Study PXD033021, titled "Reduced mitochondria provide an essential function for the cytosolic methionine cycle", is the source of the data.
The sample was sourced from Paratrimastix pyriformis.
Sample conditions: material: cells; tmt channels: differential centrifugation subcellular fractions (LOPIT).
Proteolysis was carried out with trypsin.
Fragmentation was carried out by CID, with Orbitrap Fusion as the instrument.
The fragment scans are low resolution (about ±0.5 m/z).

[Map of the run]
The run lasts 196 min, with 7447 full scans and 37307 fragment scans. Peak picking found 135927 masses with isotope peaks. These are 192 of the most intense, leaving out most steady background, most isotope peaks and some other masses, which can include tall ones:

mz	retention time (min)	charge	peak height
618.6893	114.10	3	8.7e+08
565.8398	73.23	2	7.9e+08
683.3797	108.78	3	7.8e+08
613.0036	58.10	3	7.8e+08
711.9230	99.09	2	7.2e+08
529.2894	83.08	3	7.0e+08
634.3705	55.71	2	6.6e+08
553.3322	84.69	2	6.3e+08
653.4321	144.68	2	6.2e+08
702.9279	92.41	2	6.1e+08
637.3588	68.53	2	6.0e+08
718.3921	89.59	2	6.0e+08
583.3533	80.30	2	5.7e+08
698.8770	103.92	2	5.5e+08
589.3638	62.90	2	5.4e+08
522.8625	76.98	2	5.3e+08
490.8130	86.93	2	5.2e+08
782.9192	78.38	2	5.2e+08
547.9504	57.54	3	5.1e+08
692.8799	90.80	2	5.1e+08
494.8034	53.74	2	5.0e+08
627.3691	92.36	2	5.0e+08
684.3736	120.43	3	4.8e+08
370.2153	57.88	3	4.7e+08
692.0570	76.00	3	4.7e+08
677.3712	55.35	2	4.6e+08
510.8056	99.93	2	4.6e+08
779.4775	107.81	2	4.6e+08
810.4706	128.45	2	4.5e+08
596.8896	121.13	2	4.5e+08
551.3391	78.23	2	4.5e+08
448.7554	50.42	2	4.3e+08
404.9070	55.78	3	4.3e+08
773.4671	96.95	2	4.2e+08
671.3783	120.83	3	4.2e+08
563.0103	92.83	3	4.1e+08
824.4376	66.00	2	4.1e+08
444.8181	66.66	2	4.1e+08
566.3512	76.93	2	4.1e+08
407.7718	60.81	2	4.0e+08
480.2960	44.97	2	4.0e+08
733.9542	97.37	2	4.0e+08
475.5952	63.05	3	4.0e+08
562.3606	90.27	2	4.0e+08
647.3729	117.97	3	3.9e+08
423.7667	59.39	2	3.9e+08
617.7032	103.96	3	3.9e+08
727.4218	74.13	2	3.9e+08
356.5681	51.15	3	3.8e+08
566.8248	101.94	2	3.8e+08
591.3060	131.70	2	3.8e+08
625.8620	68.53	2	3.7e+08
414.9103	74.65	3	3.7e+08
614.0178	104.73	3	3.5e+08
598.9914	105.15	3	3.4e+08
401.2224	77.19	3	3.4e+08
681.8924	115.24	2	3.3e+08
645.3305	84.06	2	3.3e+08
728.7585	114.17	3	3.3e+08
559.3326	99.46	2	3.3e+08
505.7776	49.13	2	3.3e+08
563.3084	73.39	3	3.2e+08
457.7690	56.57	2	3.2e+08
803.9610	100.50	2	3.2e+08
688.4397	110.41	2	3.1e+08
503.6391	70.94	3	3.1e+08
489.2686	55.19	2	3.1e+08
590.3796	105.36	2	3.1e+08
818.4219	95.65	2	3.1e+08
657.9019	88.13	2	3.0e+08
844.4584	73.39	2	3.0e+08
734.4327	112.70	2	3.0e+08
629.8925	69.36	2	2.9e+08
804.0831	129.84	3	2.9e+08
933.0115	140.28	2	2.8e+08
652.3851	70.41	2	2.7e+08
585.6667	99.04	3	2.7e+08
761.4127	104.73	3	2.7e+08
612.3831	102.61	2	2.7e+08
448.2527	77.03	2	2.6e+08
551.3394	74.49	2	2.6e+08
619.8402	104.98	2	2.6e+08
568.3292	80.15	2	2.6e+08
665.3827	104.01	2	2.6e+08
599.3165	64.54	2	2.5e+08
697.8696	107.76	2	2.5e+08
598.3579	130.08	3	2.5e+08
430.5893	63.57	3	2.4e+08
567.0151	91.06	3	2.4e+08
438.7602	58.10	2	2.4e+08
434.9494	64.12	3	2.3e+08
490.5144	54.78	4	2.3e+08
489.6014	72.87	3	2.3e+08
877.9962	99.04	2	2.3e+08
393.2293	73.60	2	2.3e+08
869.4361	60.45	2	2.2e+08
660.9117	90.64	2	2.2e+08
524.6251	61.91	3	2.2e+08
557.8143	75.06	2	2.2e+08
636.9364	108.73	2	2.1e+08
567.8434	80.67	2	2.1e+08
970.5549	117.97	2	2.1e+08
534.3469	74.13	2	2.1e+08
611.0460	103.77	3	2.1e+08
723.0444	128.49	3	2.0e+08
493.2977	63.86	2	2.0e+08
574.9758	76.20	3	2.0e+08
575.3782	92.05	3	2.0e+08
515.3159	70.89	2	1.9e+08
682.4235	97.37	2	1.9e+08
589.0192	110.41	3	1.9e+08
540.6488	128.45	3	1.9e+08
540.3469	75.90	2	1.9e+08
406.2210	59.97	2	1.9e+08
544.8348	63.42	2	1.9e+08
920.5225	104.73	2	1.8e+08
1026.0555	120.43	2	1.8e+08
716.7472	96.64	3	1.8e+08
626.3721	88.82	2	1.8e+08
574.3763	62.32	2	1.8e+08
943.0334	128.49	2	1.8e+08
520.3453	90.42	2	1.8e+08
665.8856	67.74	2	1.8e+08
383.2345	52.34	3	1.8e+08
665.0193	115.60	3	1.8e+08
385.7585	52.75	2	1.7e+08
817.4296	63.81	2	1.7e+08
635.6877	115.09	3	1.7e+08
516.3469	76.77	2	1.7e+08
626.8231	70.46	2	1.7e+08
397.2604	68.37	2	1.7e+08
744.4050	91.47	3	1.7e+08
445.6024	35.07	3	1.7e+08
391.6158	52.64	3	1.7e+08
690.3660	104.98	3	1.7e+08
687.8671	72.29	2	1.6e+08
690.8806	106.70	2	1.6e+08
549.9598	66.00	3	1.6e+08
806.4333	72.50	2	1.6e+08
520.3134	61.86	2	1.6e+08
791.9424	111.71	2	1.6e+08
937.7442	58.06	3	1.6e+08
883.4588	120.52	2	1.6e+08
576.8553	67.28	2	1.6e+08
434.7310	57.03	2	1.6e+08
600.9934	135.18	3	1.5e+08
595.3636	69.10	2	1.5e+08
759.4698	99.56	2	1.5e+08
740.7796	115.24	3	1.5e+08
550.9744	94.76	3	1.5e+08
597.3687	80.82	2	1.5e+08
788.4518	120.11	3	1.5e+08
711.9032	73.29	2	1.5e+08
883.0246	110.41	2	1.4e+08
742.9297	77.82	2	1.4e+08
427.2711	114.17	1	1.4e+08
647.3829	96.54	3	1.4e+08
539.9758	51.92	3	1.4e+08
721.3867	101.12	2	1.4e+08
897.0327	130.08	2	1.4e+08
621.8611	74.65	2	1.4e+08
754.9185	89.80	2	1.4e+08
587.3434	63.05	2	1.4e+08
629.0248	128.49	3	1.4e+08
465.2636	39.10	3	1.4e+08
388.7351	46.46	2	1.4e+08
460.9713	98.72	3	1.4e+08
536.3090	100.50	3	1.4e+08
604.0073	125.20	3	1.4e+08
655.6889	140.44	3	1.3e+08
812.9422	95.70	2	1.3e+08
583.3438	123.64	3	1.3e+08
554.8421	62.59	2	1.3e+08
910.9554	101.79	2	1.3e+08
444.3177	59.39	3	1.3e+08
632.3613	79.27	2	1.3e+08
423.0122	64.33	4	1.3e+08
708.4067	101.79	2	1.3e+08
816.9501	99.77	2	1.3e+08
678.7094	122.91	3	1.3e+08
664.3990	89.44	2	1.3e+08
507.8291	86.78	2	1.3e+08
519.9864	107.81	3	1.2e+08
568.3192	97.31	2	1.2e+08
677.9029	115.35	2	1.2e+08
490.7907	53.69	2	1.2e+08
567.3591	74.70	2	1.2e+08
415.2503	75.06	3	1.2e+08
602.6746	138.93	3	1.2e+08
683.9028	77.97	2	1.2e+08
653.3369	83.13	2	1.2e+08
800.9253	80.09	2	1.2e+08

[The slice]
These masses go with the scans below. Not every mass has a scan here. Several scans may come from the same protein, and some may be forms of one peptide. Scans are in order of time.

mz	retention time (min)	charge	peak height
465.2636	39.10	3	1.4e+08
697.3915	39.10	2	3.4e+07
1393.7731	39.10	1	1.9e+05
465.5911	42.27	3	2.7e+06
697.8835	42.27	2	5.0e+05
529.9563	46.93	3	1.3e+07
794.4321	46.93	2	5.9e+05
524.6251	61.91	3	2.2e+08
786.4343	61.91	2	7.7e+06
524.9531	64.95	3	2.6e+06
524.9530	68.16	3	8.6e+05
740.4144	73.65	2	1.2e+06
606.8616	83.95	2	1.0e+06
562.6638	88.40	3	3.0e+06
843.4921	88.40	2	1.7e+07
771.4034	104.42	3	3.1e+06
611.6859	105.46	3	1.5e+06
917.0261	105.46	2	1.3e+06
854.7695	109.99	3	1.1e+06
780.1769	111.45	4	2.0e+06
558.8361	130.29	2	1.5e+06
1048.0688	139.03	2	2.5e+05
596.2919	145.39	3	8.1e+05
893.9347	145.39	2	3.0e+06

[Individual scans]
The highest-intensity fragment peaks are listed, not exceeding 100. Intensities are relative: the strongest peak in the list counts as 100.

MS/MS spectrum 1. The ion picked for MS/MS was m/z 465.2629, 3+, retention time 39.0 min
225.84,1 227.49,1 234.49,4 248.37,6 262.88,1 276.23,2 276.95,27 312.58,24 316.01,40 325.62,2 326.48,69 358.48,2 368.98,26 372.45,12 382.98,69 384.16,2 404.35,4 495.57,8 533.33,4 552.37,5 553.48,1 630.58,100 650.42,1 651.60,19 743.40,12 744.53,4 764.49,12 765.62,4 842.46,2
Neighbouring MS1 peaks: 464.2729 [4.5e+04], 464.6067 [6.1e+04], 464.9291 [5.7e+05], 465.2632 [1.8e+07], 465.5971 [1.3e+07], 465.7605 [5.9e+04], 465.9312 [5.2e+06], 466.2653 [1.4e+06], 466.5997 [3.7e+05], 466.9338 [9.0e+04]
Identified fragments: 404.35 is y3+ | 533.33 is y4+ | 630.58 is y5+ | 316.01 is y5++ | 743.40 is y6+ | 372.45 is y6++ | 248.37 is b2++ | 552.37 is b3+ | 276.95 is b3++ | 651.60 is b4+ | 326.48 is b4++ | 764.49 is b5+ | 382.98 is b5++ | 495.57 is b2+ or b7++ | 553.48 is b3+ isotope | 744.53 is y6+ isotope | 765.62 is b5+ isotope
Sequence: (+229.16)-QHGVIPEQTR
ID confidence: 99%
Source protein: Beta-alanine synthase (PAPYR_7641, A0ABQ8UCJ0)

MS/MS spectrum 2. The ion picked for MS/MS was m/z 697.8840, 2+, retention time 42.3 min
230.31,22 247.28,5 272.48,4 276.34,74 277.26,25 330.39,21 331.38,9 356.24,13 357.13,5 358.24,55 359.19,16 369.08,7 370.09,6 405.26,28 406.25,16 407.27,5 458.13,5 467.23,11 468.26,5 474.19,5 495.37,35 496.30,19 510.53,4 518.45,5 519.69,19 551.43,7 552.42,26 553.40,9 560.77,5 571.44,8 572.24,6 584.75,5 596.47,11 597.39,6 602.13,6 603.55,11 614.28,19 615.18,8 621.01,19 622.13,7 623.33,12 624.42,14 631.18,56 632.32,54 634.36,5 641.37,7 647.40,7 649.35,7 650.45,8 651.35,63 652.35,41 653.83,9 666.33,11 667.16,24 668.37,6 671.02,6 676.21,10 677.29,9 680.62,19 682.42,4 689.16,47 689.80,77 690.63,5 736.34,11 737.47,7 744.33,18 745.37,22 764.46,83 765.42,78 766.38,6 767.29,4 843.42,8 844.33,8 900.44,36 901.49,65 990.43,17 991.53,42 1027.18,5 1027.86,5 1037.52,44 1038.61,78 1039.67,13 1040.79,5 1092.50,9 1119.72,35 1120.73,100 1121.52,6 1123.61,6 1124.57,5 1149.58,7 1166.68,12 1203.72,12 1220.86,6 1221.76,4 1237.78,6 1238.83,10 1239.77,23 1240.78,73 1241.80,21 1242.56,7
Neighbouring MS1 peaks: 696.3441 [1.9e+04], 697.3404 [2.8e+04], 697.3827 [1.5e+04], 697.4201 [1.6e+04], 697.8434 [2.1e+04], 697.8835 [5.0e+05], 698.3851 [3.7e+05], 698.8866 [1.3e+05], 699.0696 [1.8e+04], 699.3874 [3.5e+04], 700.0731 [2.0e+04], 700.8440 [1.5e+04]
Relative to scan 1, the neutral mass is about 0.99 Da heavier. Shared peaks include that scan's b3+, b4+ and b5+.
Identified fragments: 276.34 is y2+ | 405.26 is y3+ | 631.18 is y5+ | 744.33 is y6+ | 843.42 is y7+ | 900.44 is y8+ | 1037.52 is y9+ | 358.24 is b1+ | 495.37 is b2+ | 552.42 is b3+ | 651.35 is b4+ | 764.46 is b5+ | 990.43 is b7+ | 1119.72 is b8+ | 614.28 is y5-NH3+ | 634.36 is b4-NH3+ | 1203.72 is b9-NH3+ | 330.39 is a1+ | 467.23 is a2+ | 623.33 is a4+ | 689.16 is parent-H2O++ | 359.19 is b1+ isotope | 553.40 is b3+ isotope | 615.18 is y5-NH3+ isotope
Sequence: (+229.16)-QHGVIPEQ(+0.98)TR
ID confidence: 95%
Source protein: Beta-alanine synthase (PAPYR_7641, A0ABQ8UCJ0)

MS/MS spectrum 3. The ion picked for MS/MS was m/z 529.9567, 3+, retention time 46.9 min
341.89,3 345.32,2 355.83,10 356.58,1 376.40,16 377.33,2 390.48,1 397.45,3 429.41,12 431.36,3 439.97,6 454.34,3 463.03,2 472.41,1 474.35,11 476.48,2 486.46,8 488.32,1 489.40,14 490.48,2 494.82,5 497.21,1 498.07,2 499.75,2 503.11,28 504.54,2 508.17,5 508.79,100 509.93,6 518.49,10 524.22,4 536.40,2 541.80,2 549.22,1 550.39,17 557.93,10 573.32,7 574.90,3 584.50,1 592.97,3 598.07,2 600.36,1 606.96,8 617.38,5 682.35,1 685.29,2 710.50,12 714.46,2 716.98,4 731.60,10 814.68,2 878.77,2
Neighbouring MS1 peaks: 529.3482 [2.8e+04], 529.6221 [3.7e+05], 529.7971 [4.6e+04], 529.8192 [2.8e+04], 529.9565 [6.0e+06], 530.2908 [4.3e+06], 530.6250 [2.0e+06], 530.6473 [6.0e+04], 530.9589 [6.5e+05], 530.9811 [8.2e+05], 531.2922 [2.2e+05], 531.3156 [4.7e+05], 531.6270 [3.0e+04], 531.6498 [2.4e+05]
Identified fragments: 376.40 is y1+ | 489.40 is y2+ | 617.38 is y3+ | 731.60 is y4+ | 439.97 is y5++ | 557.93 is y7++ | 474.35 is b2+ | 573.32 is b3+ | 710.50 is b4+ | 355.83 is b4++ | 429.41 is b5++ | 486.46 is b6++ | 550.39 is b7++ | 606.96 is b8++ | 377.33 is y1+ isotope | 490.48 is y2+ isotope
Sequence: (+229.16)-DEVHM(+15.99)NQIK(+229.16)
ID confidence: 99%
Source protein: Beta-alanine synthase (PAPYR_7641, A0ABQ8UCJ0)

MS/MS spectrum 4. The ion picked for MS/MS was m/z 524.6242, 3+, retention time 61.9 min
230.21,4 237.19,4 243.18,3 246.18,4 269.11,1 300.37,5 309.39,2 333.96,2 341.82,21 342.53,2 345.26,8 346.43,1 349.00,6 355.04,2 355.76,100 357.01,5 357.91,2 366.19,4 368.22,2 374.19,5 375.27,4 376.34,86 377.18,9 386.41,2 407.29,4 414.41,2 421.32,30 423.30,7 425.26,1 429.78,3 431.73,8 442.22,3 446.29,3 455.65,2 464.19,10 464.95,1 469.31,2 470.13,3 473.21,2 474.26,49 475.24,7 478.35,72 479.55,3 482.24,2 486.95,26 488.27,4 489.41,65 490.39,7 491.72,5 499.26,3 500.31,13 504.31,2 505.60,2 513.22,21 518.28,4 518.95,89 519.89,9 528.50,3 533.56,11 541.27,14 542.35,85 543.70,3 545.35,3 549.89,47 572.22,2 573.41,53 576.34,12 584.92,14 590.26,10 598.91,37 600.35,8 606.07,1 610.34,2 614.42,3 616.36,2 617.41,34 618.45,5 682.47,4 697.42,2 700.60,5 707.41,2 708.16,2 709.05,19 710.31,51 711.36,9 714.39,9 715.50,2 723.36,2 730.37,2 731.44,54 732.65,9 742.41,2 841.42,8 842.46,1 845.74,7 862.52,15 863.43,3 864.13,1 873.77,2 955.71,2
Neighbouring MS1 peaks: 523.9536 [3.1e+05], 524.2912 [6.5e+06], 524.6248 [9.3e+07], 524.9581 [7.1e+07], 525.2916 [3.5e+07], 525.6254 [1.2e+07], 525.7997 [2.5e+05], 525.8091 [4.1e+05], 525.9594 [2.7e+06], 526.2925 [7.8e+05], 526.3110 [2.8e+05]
Against scan 3, this peptide measures about 16.00 Da lighter. The peaks in common include scan 3's b2+, b3+, b4+, b4++, y1+, y2+, y3+ and y4+. Moved by the same mass, divided by the ion's charge: scan 3's b5++ to 421.32, b6++ to 478.35, b7++ to 542.35, b8++ to 598.91, y5++ to 431.73.
Identified fragments: 376.34 is y1+ | 489.41 is y2+ | 617.41 is y3+ | 731.44 is y4+ | 862.52 is y5+ | 431.73 is y5++ | 500.31 is y6++ | 549.89 is y7++ | 614.42 is y8++ | 345.26 is b1+ | 474.26 is b2+ | 573.41 is b3+ | 710.31 is b4+ | 355.76 is b4++ | 841.42 is b5+ | 421.32 is b5++ | 478.35 is b6++ | 542.35 is b7++ | 598.91 is b8++ | 600.35 is y3-NH3+ | 446.29 is a2+ | 545.35 is a3+ | 590.26 is b8-NH3++ or b8-H2O++ | 518.95 is parent-H2O+++ | 377.18 is y1+ isotope | 475.24 is b2+ isotope | 490.39 is y2+ isotope | 618.45 is y3+ isotope | 711.36 is b4+ isotope | 842.46 is b5+ isotope | 863.43 is y5+ isotope
Sequence: (+229.16)-DEVHMNQIK(+229.16)
ID confidence: 99%
Source protein: Beta-alanine synthase (PAPYR_7641, A0ABQ8UCJ0)

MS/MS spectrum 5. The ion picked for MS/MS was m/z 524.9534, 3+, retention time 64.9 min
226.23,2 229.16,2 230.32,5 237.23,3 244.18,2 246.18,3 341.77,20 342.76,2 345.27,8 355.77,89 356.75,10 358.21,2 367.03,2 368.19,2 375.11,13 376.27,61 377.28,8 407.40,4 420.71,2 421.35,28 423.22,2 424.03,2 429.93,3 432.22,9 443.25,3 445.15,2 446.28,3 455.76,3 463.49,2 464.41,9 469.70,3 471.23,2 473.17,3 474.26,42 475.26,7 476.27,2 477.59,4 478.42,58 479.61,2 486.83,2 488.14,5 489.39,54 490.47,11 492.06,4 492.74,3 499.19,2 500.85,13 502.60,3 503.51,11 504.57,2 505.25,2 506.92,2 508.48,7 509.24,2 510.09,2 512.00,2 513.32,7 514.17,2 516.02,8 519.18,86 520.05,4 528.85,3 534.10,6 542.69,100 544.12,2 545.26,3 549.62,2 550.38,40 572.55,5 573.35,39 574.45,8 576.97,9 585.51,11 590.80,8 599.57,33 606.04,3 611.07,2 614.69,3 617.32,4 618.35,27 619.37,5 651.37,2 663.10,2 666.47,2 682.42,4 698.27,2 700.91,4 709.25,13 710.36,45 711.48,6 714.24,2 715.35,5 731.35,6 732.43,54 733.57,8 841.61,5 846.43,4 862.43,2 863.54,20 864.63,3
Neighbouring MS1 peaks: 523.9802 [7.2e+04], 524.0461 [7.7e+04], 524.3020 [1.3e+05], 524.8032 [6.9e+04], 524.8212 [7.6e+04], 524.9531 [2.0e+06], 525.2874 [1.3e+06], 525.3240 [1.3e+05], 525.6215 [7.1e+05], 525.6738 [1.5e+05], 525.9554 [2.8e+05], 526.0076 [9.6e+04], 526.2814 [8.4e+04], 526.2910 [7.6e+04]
Compared with scan 4, the neutral mass is about 0.99 Da heavier. The peaks in common include that scan's b4++, b5++, b6++, b7++, y1+, y2+, y5++ and y7++.
Identified fragments: 376.27 is y1+ | 489.39 is y2+ | 618.35 is y3+ | 732.43 is y4+ | 863.54 is y5+ | 432.22 is y5++ | 500.85 is y6++ | 550.38 is y7++ | 345.27 is b1+ | 474.26 is b2+ | 573.35 is b3+ | 710.36 is b4+ | 355.77 is b4++ | 421.35 is b5++ | 478.42 is b6++ | 542.69 is b7++ | 599.57 is b8++ | 446.28 is a2+ | 519.18 is parent-H2O+++ | 377.28 is y1+ isotope | 475.26 is b2+ isotope | 490.47 is y2+ isotope | 574.45 is b3+ isotope | 619.37 is y3+ isotope | 711.48 is b4+ isotope | 733.57 is y4+ isotope | 864.63 is y5+ isotope
Sequence: (+229.16)-DEVHMNQ(+0.98)IK(+229.16)
ID confidence: 85%
Close rivals: (+229.16)-DEVHMN(+0.98)QIK(+229.16), probability 10%
Source protein: Beta-alanine synthase (PAPYR_7641, A0ABQ8UCJ0)

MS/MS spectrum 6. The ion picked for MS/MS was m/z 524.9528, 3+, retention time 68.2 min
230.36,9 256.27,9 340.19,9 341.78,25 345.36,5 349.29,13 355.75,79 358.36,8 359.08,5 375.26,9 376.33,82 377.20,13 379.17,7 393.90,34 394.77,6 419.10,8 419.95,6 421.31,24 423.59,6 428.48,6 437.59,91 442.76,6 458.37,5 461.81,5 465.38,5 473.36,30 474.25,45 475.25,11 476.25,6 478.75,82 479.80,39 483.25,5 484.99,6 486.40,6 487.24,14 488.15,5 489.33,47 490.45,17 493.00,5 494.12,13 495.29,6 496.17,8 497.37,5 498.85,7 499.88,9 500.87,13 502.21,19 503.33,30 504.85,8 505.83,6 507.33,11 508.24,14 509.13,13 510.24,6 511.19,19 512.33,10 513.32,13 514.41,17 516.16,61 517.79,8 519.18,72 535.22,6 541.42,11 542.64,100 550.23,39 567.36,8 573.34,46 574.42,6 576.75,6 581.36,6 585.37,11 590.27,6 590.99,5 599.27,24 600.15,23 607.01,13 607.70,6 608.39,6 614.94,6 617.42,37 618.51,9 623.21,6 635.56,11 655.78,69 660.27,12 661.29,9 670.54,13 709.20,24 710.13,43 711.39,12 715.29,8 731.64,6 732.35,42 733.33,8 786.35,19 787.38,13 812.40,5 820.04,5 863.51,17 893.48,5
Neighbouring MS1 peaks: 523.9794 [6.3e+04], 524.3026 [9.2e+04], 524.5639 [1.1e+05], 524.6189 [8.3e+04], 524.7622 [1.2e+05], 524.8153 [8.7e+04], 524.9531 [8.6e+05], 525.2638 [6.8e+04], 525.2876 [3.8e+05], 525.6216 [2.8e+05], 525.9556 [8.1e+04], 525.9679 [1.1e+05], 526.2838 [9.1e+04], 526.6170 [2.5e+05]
Same precursor as scan 5, but 3 min later. A modification may sit on another residue here, which would move the fragments between the two sites. The peaks in common include scan 5's b7++, b8++, y1+, y2+, y4+, y5+, y6++ and y7++.
Identified fragments: 376.33 is y1+ | 489.33 is y2+ | 617.42 is y3+ | 732.35 is y4+ | 863.51 is y5+ | 500.87 is y6++ | 550.23 is y7++ | 614.94 is y8++ | 474.25 is b2+ | 573.34 is b3+ | 355.75 is b4++ | 421.31 is b5++ | 478.75 is b6++ | 542.64 is b7++ | 599.27 is b8++ | 519.18 is parent-H2O+++ | 377.20 is y1+ isotope | 475.25 is b2+ isotope | 490.45 is y2+ isotope | 574.42 is b3+ isotope | 618.51 is y3+ isotope | 733.33 is y4+ isotope
Sequence: (+229.16)-DEVHMN(+0.98)QIK(+229.16)
ID confidence: 98%
Source protein: Beta-alanine synthase (PAPYR_7641, A0ABQ8UCJ0)

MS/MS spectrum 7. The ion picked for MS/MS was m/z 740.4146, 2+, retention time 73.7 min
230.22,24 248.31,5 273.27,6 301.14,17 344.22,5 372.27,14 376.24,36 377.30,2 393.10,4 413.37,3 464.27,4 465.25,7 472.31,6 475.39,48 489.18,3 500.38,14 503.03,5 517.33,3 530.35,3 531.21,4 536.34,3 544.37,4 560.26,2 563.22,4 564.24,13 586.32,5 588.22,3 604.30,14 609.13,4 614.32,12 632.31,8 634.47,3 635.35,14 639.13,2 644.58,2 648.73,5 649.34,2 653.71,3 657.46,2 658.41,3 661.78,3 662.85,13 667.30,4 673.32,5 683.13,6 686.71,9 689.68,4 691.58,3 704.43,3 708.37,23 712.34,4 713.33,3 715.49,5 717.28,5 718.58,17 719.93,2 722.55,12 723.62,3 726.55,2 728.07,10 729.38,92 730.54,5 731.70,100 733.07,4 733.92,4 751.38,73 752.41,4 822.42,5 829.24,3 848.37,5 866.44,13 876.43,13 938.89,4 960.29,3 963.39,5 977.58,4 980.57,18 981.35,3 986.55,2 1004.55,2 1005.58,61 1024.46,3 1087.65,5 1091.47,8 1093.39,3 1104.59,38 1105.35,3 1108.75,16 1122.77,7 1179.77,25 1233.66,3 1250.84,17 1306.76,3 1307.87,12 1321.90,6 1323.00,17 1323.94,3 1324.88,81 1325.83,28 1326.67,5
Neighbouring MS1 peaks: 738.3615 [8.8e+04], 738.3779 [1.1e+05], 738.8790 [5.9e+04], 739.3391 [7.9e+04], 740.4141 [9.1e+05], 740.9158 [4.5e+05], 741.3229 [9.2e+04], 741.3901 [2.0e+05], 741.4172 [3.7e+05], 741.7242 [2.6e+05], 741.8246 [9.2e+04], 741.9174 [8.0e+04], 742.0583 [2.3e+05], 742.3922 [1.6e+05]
Identified fragments: 376.24 is y1+ | 475.39 is y2+ | 604.30 is y3+ | 751.38 is y4+ | 866.44 is y5+ | 980.57 is y6+ | 1108.75 is y7+ | 1179.77 is y8+ | 301.14 is b1+ | 372.27 is b2+ | 500.38 is b3+ | 614.32 is b4+ | 729.38 is b5+ | 876.43 is b6+ | 1005.58 is b7+ | 1104.59 is b8+ | 1091.47 is y7-NH3+ | 712.34 is b5-NH3+ | 1087.65 is b8-NH3+ | 273.27 is a1+ | 344.22 is a2+ | 472.31 is a3+ | 731.70 is parent-H2O++ | 377.30 is y1+ isotope | 730.54 is b5+ isotope | 752.41 is y4+ isotope
Sequence: (+229.16)-AAQNDFEVK(+229.16)
ID confidence: 99%
Source protein: Beta-alanine synthase (PAPYR_7641, A0ABQ8UCJ0)

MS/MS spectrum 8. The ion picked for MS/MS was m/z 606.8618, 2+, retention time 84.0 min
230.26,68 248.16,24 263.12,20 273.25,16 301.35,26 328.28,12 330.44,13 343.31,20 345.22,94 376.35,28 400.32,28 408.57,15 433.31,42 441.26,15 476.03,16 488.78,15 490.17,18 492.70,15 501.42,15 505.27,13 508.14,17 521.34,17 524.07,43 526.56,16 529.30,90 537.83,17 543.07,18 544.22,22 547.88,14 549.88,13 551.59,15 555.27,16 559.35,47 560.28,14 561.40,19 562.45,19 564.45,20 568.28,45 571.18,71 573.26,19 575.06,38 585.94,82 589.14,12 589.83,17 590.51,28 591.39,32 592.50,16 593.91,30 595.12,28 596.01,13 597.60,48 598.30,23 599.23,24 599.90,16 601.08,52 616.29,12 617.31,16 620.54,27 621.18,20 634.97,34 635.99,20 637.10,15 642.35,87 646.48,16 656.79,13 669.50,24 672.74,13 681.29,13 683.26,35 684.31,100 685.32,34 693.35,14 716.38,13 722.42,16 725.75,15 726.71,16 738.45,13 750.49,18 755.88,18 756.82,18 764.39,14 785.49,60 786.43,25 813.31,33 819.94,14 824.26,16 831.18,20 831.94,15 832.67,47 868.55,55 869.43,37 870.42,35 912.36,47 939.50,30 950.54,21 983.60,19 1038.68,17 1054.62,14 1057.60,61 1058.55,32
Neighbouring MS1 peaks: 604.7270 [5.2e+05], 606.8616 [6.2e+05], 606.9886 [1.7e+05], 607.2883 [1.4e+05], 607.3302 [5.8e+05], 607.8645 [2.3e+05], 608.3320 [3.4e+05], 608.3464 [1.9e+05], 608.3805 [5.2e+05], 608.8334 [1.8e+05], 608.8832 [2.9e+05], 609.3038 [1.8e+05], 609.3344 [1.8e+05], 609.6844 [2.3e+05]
Identified fragments: 345.22 is y3+ | 571.18 is y5+ | 684.31 is y6+ | 813.31 is y7+ | 912.36 is y8+ | 400.32 is b2+ | 529.30 is b3+ | 642.35 is b4+ | 868.55 is b6+ | 939.50 is b7+ | 1038.68 is b8+ | 273.25 is a1+ | 597.60 is parent-H2O++ | 685.32 is y6+ isotope | 869.43 is b6+ isotope
Sequence: (+229.16)-AVEIPEAVR
ID confidence: 99%
Source protein: Beta-alanine synthase (PAPYR_7641, A0ABQ8UCJ0)

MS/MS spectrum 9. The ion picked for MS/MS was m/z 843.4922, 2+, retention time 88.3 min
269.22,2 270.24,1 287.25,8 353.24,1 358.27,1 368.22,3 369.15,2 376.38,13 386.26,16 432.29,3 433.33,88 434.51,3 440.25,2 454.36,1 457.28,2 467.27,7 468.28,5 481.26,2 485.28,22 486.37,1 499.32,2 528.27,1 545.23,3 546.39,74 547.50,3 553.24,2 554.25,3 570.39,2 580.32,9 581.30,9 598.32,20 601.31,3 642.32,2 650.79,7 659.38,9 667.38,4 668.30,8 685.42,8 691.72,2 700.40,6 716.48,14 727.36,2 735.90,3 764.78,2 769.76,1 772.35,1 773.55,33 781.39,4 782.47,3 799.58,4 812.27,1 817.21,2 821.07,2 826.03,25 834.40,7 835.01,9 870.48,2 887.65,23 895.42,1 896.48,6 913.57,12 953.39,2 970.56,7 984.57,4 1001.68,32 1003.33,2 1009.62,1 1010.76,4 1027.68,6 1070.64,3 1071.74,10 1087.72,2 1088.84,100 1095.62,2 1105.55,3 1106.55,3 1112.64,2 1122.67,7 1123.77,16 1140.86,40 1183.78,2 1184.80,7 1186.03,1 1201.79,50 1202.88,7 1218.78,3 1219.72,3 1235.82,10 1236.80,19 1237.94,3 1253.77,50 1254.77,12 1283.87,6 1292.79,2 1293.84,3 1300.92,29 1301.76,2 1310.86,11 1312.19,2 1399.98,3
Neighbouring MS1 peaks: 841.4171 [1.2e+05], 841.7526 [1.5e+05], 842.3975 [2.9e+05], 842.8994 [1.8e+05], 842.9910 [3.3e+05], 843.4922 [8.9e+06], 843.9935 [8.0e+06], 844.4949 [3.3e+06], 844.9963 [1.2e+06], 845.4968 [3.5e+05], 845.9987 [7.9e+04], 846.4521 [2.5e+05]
Identified fragments: 376.38 is y1+ | 433.33 is y2+ | 546.39 is y3+ | 659.38 is y4+ | 716.48 is y5+ | 773.55 is y6+ | 887.65 is y7+ | 1001.68 is y8+ | 1088.84 is y9+ | 1201.79 is y10+ | 1300.92 is y11+ | 1399.98 is y12+ | 287.25 is b3+ | 386.26 is b4+ | 485.28 is b5+ | 598.32 is b6+ | 685.42 is b7+ | 799.58 is b8+ | 913.57 is b9+ | 970.56 is b10+ | 1027.68 is b11+ | 1140.86 is b12+ | 1253.77 is b13+ | 1310.86 is b14+ | 984.57 is y8-NH3+ | 1070.64 is y9-H2O+ | 1071.74 is y9-NH3+ | 1184.80 is y10-NH3+ | 1283.87 is y11-NH3+ | 368.22 is b4-H2O+ | 467.27 is b5-H2O+ | 580.32 is b6-H2O+ | 581.30 is b6-NH3+ | 667.38 is b7-H2O+ | 896.48 is b9-NH3+ | 1009.62 is b11-H2O+ | 1122.67 is b12-H2O+ | 1123.77 is b12-NH3+ | 1235.82 is b13-H2O+ | 1236.80 is b13-NH3+ | 1292.79 is b14-H2O+ | 1293.84 is b14-NH3+ | 570.39 is a6+ | 1112.64 is a12+ | 434.51 is y2+ isotope | 486.37 is b5+ isotope | 547.50 is y3+ isotope | 1202.88 is y10+ isotope | 1237.94 is b13-NH3+ isotope | 1254.77 is b13+ isotope | 1301.76 is y11+ isotope
Sequence: NTAVVISNNGGIIGK(+229.16)
ID confidence: 99%
Source protein: Beta-alanine synthase (PAPYR_7641, A0ABQ8UCJ0)

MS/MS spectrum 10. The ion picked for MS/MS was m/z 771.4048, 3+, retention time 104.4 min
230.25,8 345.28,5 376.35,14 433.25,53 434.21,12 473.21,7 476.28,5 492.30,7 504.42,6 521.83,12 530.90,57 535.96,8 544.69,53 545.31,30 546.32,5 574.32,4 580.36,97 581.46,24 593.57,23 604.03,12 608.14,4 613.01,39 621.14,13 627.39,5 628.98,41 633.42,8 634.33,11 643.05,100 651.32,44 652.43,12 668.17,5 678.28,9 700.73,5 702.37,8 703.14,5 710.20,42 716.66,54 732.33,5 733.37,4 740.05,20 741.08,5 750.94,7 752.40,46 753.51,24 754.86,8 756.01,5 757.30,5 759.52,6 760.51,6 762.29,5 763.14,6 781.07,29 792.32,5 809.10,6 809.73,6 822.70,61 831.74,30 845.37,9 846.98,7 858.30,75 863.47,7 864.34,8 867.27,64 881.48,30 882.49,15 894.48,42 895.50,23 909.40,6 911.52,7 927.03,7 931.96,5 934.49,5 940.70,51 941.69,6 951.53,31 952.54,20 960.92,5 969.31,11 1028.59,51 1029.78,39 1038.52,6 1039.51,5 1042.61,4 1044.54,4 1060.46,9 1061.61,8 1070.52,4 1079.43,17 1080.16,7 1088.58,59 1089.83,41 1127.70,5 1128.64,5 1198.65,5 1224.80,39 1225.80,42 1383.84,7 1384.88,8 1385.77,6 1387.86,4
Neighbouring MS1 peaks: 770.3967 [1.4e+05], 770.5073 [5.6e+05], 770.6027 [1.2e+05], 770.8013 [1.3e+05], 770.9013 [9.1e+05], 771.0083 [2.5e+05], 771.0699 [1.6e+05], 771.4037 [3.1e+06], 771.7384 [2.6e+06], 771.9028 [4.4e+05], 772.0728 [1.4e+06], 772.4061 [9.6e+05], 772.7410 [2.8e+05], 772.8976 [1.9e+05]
Identified fragments: 376.35 is y1+ | 433.25 is y2+ | 580.36 is y3+ | 651.32 is y4+ | 752.40 is y5+ | 881.48 is y6+ | 1028.59 is y7+ | 1127.70 is y8+ | 1224.80 is y9+ | 613.01 is y9++ | 710.20 is y11++ | 492.30 is b2+ | 678.28 is b4+ | 894.48 is b6+ | 951.53 is b7+ | 1088.58 is b8+ | 544.69 is b8++ | 593.57 is b9++ | 643.05 is b10++ | 716.66 is b11++ | 781.07 is b12++ | 831.74 is b13++ | 867.27 is b14++ | 940.70 is b15++ | 969.31 is b16++ | 633.42 is y4-H2O+ | 863.47 is y6-H2O+ | 604.03 is y9-H2O++ | 1070.52 is b8-H2O+ | 434.21 is y2+ isotope | 581.46 is y3+ isotope | 652.43 is y4+ isotope | 753.51 is y5+ isotope | 882.49 is y6+ isotope | 895.50 is b6+ isotope | 952.54 is b7+ isotope | 1029.78 is y7+ isotope
Sequence: (+229.16)-YVEGTDGHPVFETAFGK(+229.16)
ID confidence: 99%
Source protein: Beta-alanine synthase (PAPYR_7641, A0ABQ8UCJ0)

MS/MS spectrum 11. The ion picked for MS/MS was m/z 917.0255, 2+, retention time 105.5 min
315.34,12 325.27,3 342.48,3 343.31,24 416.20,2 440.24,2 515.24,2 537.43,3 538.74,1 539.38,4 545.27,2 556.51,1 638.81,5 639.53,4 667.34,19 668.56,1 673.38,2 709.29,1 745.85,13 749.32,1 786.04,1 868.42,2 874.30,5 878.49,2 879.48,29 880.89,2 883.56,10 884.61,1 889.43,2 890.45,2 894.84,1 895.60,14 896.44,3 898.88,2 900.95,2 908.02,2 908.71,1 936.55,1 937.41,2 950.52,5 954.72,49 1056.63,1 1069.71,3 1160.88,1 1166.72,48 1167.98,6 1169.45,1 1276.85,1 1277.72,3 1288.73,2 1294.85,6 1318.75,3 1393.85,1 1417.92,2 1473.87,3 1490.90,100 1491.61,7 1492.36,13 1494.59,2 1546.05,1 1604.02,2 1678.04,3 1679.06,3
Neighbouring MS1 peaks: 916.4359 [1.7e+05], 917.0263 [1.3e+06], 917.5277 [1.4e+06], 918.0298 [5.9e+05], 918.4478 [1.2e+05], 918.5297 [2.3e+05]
Identified fragments: 673.38 is y5+ | 883.56 is y7+ | 954.72 is y8+ | 1069.71 is y9+ | 1166.72 is y10+ | 1294.85 is y11+ | 1490.90 is y13+ | 745.85 is y13++ | 343.31 is b1+ | 539.38 is b3+ | 667.34 is b4+ | 879.48 is b6+ | 950.52 is b7+ | 1288.73 is b10+ | 1277.72 is y11-NH3+ | 1473.87 is y13-NH3+ | 315.34 is a1+ | 639.53 is a4+ | 908.02 is parent-H2O++ | 884.61 is y7+ isotope
Sequence: (+229.16)-IPVQPDAPIQEQLR
ID confidence: 99%
Source protein: Beta-alanine synthase (PAPYR_7641, A0ABQ8UCJ0)

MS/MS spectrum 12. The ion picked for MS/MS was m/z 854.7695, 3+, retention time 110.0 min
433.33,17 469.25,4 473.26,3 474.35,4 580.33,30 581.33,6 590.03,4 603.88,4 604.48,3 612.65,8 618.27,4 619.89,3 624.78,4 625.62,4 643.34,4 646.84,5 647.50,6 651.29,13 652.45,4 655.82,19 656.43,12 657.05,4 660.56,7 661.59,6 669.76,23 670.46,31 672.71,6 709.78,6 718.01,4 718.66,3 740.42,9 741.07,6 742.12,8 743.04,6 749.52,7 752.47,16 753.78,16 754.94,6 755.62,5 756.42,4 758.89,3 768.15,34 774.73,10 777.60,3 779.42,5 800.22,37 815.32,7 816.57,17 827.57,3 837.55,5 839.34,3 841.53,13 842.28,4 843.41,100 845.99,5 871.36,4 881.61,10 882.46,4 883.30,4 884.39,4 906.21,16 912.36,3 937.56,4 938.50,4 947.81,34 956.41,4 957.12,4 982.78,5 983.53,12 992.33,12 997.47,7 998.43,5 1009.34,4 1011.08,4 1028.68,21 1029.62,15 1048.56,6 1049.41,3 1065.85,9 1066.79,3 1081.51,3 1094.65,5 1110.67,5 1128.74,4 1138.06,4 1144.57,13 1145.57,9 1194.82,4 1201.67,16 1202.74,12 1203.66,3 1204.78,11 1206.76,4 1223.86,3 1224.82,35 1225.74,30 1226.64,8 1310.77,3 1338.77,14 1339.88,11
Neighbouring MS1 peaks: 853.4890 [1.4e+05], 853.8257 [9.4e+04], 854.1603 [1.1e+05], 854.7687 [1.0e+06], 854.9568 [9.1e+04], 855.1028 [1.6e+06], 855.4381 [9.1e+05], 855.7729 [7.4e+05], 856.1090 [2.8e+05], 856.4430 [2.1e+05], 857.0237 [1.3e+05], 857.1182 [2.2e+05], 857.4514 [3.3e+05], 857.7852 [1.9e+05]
Relative to scan 10, the neutral mass is about 250.09 Da heavier. Recurring here: that scan's y2+, y3+, y5+, y6+, y7+ and y9+. Shifted by that mass, divided by the ion's charge: scan 10's b6+ to 1144.57 (b8+ here), b7+ to 1201.67 (b9+ here), b8+ to 1338.77 (b10+ here), b8++ to 669.76 (b10++ here), b10++ to 768.15 (b12++ here).
Identified fragments: 433.33 is y2+ | 580.33 is y3+ | 752.47 is y5+ | 881.61 is y6+ | 1028.68 is y7+ | 1224.82 is y9+ | 643.34 is b3+ | 1144.57 is b8+ | 1201.67 is b9+ | 1338.77 is b10+ | 669.76 is b10++ | 768.15 is b12++ | 841.53 is b13++ | 906.21 is b14++ | 992.33 is b16++ | 1065.85 is b17++ | 1110.67 is y8-NH3+ | 947.81 is b15-H2O++ | 581.33 is y3+ isotope | 882.46 is y6+ isotope | 1145.57 is b8+ isotope | 1202.74 is b9+ isotope | 1225.74 is y9+ isotope | 1339.88 is b10+ isotope
Sequence: (+229.16)-SYYVEGTDGHPVFETAFGK(+229.16)
ID confidence: 99%
Source protein: Beta-alanine synthase (PAPYR_7641, A0ABQ8UCJ0)

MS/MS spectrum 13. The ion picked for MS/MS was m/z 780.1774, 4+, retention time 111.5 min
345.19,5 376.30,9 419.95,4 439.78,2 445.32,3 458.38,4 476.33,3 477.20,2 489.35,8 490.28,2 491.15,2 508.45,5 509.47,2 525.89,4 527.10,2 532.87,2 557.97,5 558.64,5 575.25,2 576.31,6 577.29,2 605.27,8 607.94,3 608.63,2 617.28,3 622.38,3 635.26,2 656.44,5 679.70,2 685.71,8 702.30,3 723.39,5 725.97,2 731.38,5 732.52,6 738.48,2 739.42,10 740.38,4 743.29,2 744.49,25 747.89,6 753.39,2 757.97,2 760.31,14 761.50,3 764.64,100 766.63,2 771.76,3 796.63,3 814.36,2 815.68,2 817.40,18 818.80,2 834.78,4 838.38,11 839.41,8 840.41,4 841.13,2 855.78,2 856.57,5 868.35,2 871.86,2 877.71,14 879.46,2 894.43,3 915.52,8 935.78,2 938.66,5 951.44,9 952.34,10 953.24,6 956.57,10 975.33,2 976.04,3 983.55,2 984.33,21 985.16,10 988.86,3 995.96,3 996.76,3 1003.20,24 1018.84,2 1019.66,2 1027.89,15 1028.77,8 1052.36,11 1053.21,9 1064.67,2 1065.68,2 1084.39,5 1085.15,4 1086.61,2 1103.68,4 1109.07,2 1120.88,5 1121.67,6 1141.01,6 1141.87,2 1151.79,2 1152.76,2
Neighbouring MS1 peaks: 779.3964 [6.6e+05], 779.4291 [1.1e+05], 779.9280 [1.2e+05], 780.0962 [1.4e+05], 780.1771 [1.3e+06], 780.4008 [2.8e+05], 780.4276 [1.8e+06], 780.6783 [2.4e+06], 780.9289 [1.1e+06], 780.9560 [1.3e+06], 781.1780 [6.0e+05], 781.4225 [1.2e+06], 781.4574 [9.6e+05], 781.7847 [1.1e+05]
Relative to scan 3, this peptide measures about 1529.83 Da heavier. The peaks in common include scan 3's y1+, y2+ and y4+.
Identified fragments: 376.30 is y1+ | 489.35 is y2+ | 731.38 is y4+ | 984.33 is y14++ | 1027.89 is y15++ | 739.42 is b4+ | 838.38 is b5+ | 951.44 is b6+ | 1064.67 is b7+ | 1052.36 is b16++ | 490.28 is y2+ isotope | 740.38 is b4+ isotope
Sequence: (+229.16)-TYNMVIISPILERDEVHM(+15.99)NQIK(+229.16)
ID confidence: 99%
Source protein: Beta-alanine synthase (PAPYR_7641, A0ABQ8UCJ0)

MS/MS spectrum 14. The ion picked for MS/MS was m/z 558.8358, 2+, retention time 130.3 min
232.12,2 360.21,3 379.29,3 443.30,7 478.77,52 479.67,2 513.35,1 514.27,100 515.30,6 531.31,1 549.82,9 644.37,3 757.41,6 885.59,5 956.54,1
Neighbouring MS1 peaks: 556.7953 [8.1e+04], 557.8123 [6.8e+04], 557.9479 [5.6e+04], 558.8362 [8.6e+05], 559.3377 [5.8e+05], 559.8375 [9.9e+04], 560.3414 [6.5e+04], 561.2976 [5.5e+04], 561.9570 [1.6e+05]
Identified fragments: 232.12 is y3+ | 360.21 is y4+ | 531.31 is b3+ | 644.37 is b4+ | 757.41 is b5+ | 885.59 is b6+ | 956.54 is b7+ | 513.35 is b3-H2O+ | 549.82 is parent-H2O++
Sequence: (+229.16)-MAVLIQAAA
ID confidence: 90%
Source protein: Beta-alanine synthase (PAPYR_7641, A0ABQ8UCJ0)

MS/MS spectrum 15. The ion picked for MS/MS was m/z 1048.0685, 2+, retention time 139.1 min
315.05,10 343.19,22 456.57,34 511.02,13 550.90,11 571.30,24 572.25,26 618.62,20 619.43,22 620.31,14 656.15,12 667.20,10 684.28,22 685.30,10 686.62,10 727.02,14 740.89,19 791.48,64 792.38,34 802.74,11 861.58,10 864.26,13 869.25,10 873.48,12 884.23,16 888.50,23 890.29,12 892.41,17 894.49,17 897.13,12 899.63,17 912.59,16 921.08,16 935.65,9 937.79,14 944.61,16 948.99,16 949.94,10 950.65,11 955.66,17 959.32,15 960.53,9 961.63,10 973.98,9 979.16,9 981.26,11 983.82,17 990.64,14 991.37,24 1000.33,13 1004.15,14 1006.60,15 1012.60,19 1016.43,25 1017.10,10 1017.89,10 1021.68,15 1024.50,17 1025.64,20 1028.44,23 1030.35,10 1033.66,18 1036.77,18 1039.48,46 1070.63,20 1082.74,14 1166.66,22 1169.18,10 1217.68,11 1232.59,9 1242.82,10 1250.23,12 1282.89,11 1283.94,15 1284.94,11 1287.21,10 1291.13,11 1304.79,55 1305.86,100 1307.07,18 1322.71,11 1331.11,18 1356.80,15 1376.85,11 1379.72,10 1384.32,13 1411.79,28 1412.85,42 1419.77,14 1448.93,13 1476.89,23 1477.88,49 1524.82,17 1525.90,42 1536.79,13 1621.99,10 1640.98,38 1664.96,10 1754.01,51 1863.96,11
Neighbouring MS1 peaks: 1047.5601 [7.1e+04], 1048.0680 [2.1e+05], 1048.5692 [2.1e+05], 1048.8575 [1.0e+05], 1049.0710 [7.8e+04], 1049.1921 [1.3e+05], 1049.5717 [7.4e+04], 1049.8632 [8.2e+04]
Relative to scan 8, this peptide measures about 882.41 Da heavier. Recurring here: that scan's y5+, y6+ and y8+. Shifted by that mass: scan 8's b2+ to 1282.89 (b10+ here), b3+ to 1411.79 (b11+ here), b4+ to 1524.82 (b12+ here).
Identified fragments: 571.30 is y5+ | 684.28 is y6+ | 912.59 is y8+ | 1070.63 is y10+ | 1217.68 is y11+ | 1304.79 is y12+ | 1419.77 is y13+ | 1476.89 is y14+ | 343.19 is b1+ | 456.57 is b2+ | 619.43 is b3+ | 791.48 is b5+ | 1025.64 is b7+ | 1282.89 is b10+ | 1411.79 is b11+ | 1524.82 is b12+ | 1621.99 is b13+ | 1039.48 is parent-H2O++ | 685.30 is y6+ isotope | 792.38 is b5+ isotope
Sequence: (+229.16)-ILYGDSFSAVEIPEAVR
ID confidence: 99%
Source protein: Beta-alanine synthase (PAPYR_7641, A0ABQ8UCJ0)

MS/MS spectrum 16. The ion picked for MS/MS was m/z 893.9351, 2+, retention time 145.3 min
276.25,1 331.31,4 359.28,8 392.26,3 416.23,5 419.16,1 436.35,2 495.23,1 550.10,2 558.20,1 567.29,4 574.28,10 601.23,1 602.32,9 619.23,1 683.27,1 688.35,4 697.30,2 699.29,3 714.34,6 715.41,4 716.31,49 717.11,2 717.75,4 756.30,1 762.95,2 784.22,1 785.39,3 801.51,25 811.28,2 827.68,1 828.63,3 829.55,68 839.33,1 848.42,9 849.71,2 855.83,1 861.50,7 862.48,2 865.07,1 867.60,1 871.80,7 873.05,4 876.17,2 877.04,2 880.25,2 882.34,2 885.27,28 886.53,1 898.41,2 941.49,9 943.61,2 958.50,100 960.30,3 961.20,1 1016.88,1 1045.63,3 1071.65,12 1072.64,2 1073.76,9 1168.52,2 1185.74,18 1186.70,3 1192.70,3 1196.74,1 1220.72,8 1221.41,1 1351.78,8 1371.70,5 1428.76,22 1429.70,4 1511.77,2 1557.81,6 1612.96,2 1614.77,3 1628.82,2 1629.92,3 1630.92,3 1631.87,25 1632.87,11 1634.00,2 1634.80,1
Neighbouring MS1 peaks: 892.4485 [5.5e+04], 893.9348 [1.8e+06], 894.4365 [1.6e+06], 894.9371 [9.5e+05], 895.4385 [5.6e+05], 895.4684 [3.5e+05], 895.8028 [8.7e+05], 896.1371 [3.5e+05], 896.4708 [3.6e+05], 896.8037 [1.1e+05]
Identified fragments: 276.25 is y2+ | 567.29 is y4+ | 714.34 is y5+ | 861.50 is y6+ | 958.50 is y7+ | 1071.65 is y8+ | 1185.74 is y9+ | 1371.70 is y10+ | 1428.76 is y11+ | 359.28 is b1+ | 416.23 is b2+ | 602.32 is b3+ | 716.31 is b4+ | 829.55 is b5+ | 1073.76 is b7+ | 1220.72 is b8+ | 1351.78 is b9+ | 1511.77 is b10+ | 1612.96 is b11+ | 697.30 is y5-NH3+ | 941.49 is y7-NH3+ | 699.29 is b4-NH3+ | 331.31 is a1+ | 574.28 is a3+ | 801.51 is a5+ | 1045.63 is a7+ | 1192.70 is a8+ | 885.27 is parent-H2O++ | 862.48 is y6+ isotope | 1072.64 is y8+ isotope | 1186.70 is y9+ isotope | 1429.70 is y11+ isotope
Sequence: (+229.16)-EGWNIPFFMC(+57.02)TR
ID confidence: 99%
Source protein: Beta-alanine synthase (PAPYR_7641, A0ABQ8UCJ0)

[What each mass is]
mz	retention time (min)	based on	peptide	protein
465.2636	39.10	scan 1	(+229.16)-QHGVIPEQTR	Beta-alanine synthase (A0ABQ8UCJ0)
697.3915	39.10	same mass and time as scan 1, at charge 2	(+229.16)-QHGVIPEQTR	Beta-alanine synthase (A0ABQ8UCJ0)
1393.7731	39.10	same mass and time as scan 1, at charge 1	(+229.16)-QHGVIPEQTR	Beta-alanine synthase (A0ABQ8UCJ0)
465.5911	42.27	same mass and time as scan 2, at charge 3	(+229.16)-QHGVIPEQ(+0.98)TR	Beta-alanine synthase (A0ABQ8UCJ0)
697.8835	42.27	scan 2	(+229.16)-QHGVIPEQ(+0.98)TR	Beta-alanine synthase (A0ABQ8UCJ0)
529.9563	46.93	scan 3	(+229.16)-DEVHM(+15.99)NQIK(+229.16)	Beta-alanine synthase (A0ABQ8UCJ0)
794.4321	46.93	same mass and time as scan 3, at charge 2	(+229.16)-DEVHM(+15.99)NQIK(+229.16)	Beta-alanine synthase (A0ABQ8UCJ0)
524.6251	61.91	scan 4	(+229.16)-DEVHMNQIK(+229.16)	Beta-alanine synthase (A0ABQ8UCJ0)
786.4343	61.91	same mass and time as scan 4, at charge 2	(+229.16)-DEVHMNQIK(+229.16)	Beta-alanine synthase (A0ABQ8UCJ0)
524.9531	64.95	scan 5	(+229.16)-DEVHMNQ(+0.98)IK(+229.16) (site uncertain)	Beta-alanine synthase (A0ABQ8UCJ0)
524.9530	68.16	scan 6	(+229.16)-DEVHMN(+0.98)QIK(+229.16)	Beta-alanine synthase (A0ABQ8UCJ0)
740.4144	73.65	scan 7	(+229.16)-AAQNDFEVK(+229.16)	Beta-alanine synthase (A0ABQ8UCJ0)
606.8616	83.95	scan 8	(+229.16)-AVEIPEAVR	Beta-alanine synthase (A0ABQ8UCJ0)
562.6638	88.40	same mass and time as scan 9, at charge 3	NTAVVISNNGGIIGK(+229.16)	Beta-alanine synthase (A0ABQ8UCJ0)
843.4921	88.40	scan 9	NTAVVISNNGGIIGK(+229.16)	Beta-alanine synthase (A0ABQ8UCJ0)
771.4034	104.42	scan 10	(+229.16)-YVEGTDGHPVFETAFGK(+229.16)	Beta-alanine synthase (A0ABQ8UCJ0)
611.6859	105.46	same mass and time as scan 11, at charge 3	(+229.16)-IPVQPDAPIQEQLR	Beta-alanine synthase (A0ABQ8UCJ0)
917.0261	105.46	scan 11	(+229.16)-IPVQPDAPIQEQLR	Beta-alanine synthase (A0ABQ8UCJ0)
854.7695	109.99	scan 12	(+229.16)-SYYVEGTDGHPVFETAFGK(+229.16)	Beta-alanine synthase (A0ABQ8UCJ0)
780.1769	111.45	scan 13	(+229.16)-TYNMVIISPILERDEVHM(+15.99)NQIK(+229.16)	Beta-alanine synthase (A0ABQ8UCJ0)
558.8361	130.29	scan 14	(+229.16)-MAVLIQAAA	Beta-alanine synthase (A0ABQ8UCJ0)
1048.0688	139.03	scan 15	(+229.16)-ILYGDSFSAVEIPEAVR	Beta-alanine synthase (A0ABQ8UCJ0)
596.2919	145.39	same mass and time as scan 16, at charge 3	(+229.16)-EGWNIPFFMC(+57.02)TR	Beta-alanine synthase (A0ABQ8UCJ0)
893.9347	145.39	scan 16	(+229.16)-EGWNIPFFMC(+57.02)TR	Beta-alanine synthase (A0ABQ8UCJ0)

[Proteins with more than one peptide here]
- Scans 1, 2, 3, 4, 5, 6, 7, 8, 9, 10, 11, 12, 13, 14, 15 and 16: 12 peptides of Beta-alanine synthase (PAPYR_7641, A0ABQ8UCJ0). These scans cover residues 30-46, 49-57, 61-70, 84-97, 103-111, 122-133, 160-196 and 212-230 of its 410 residues.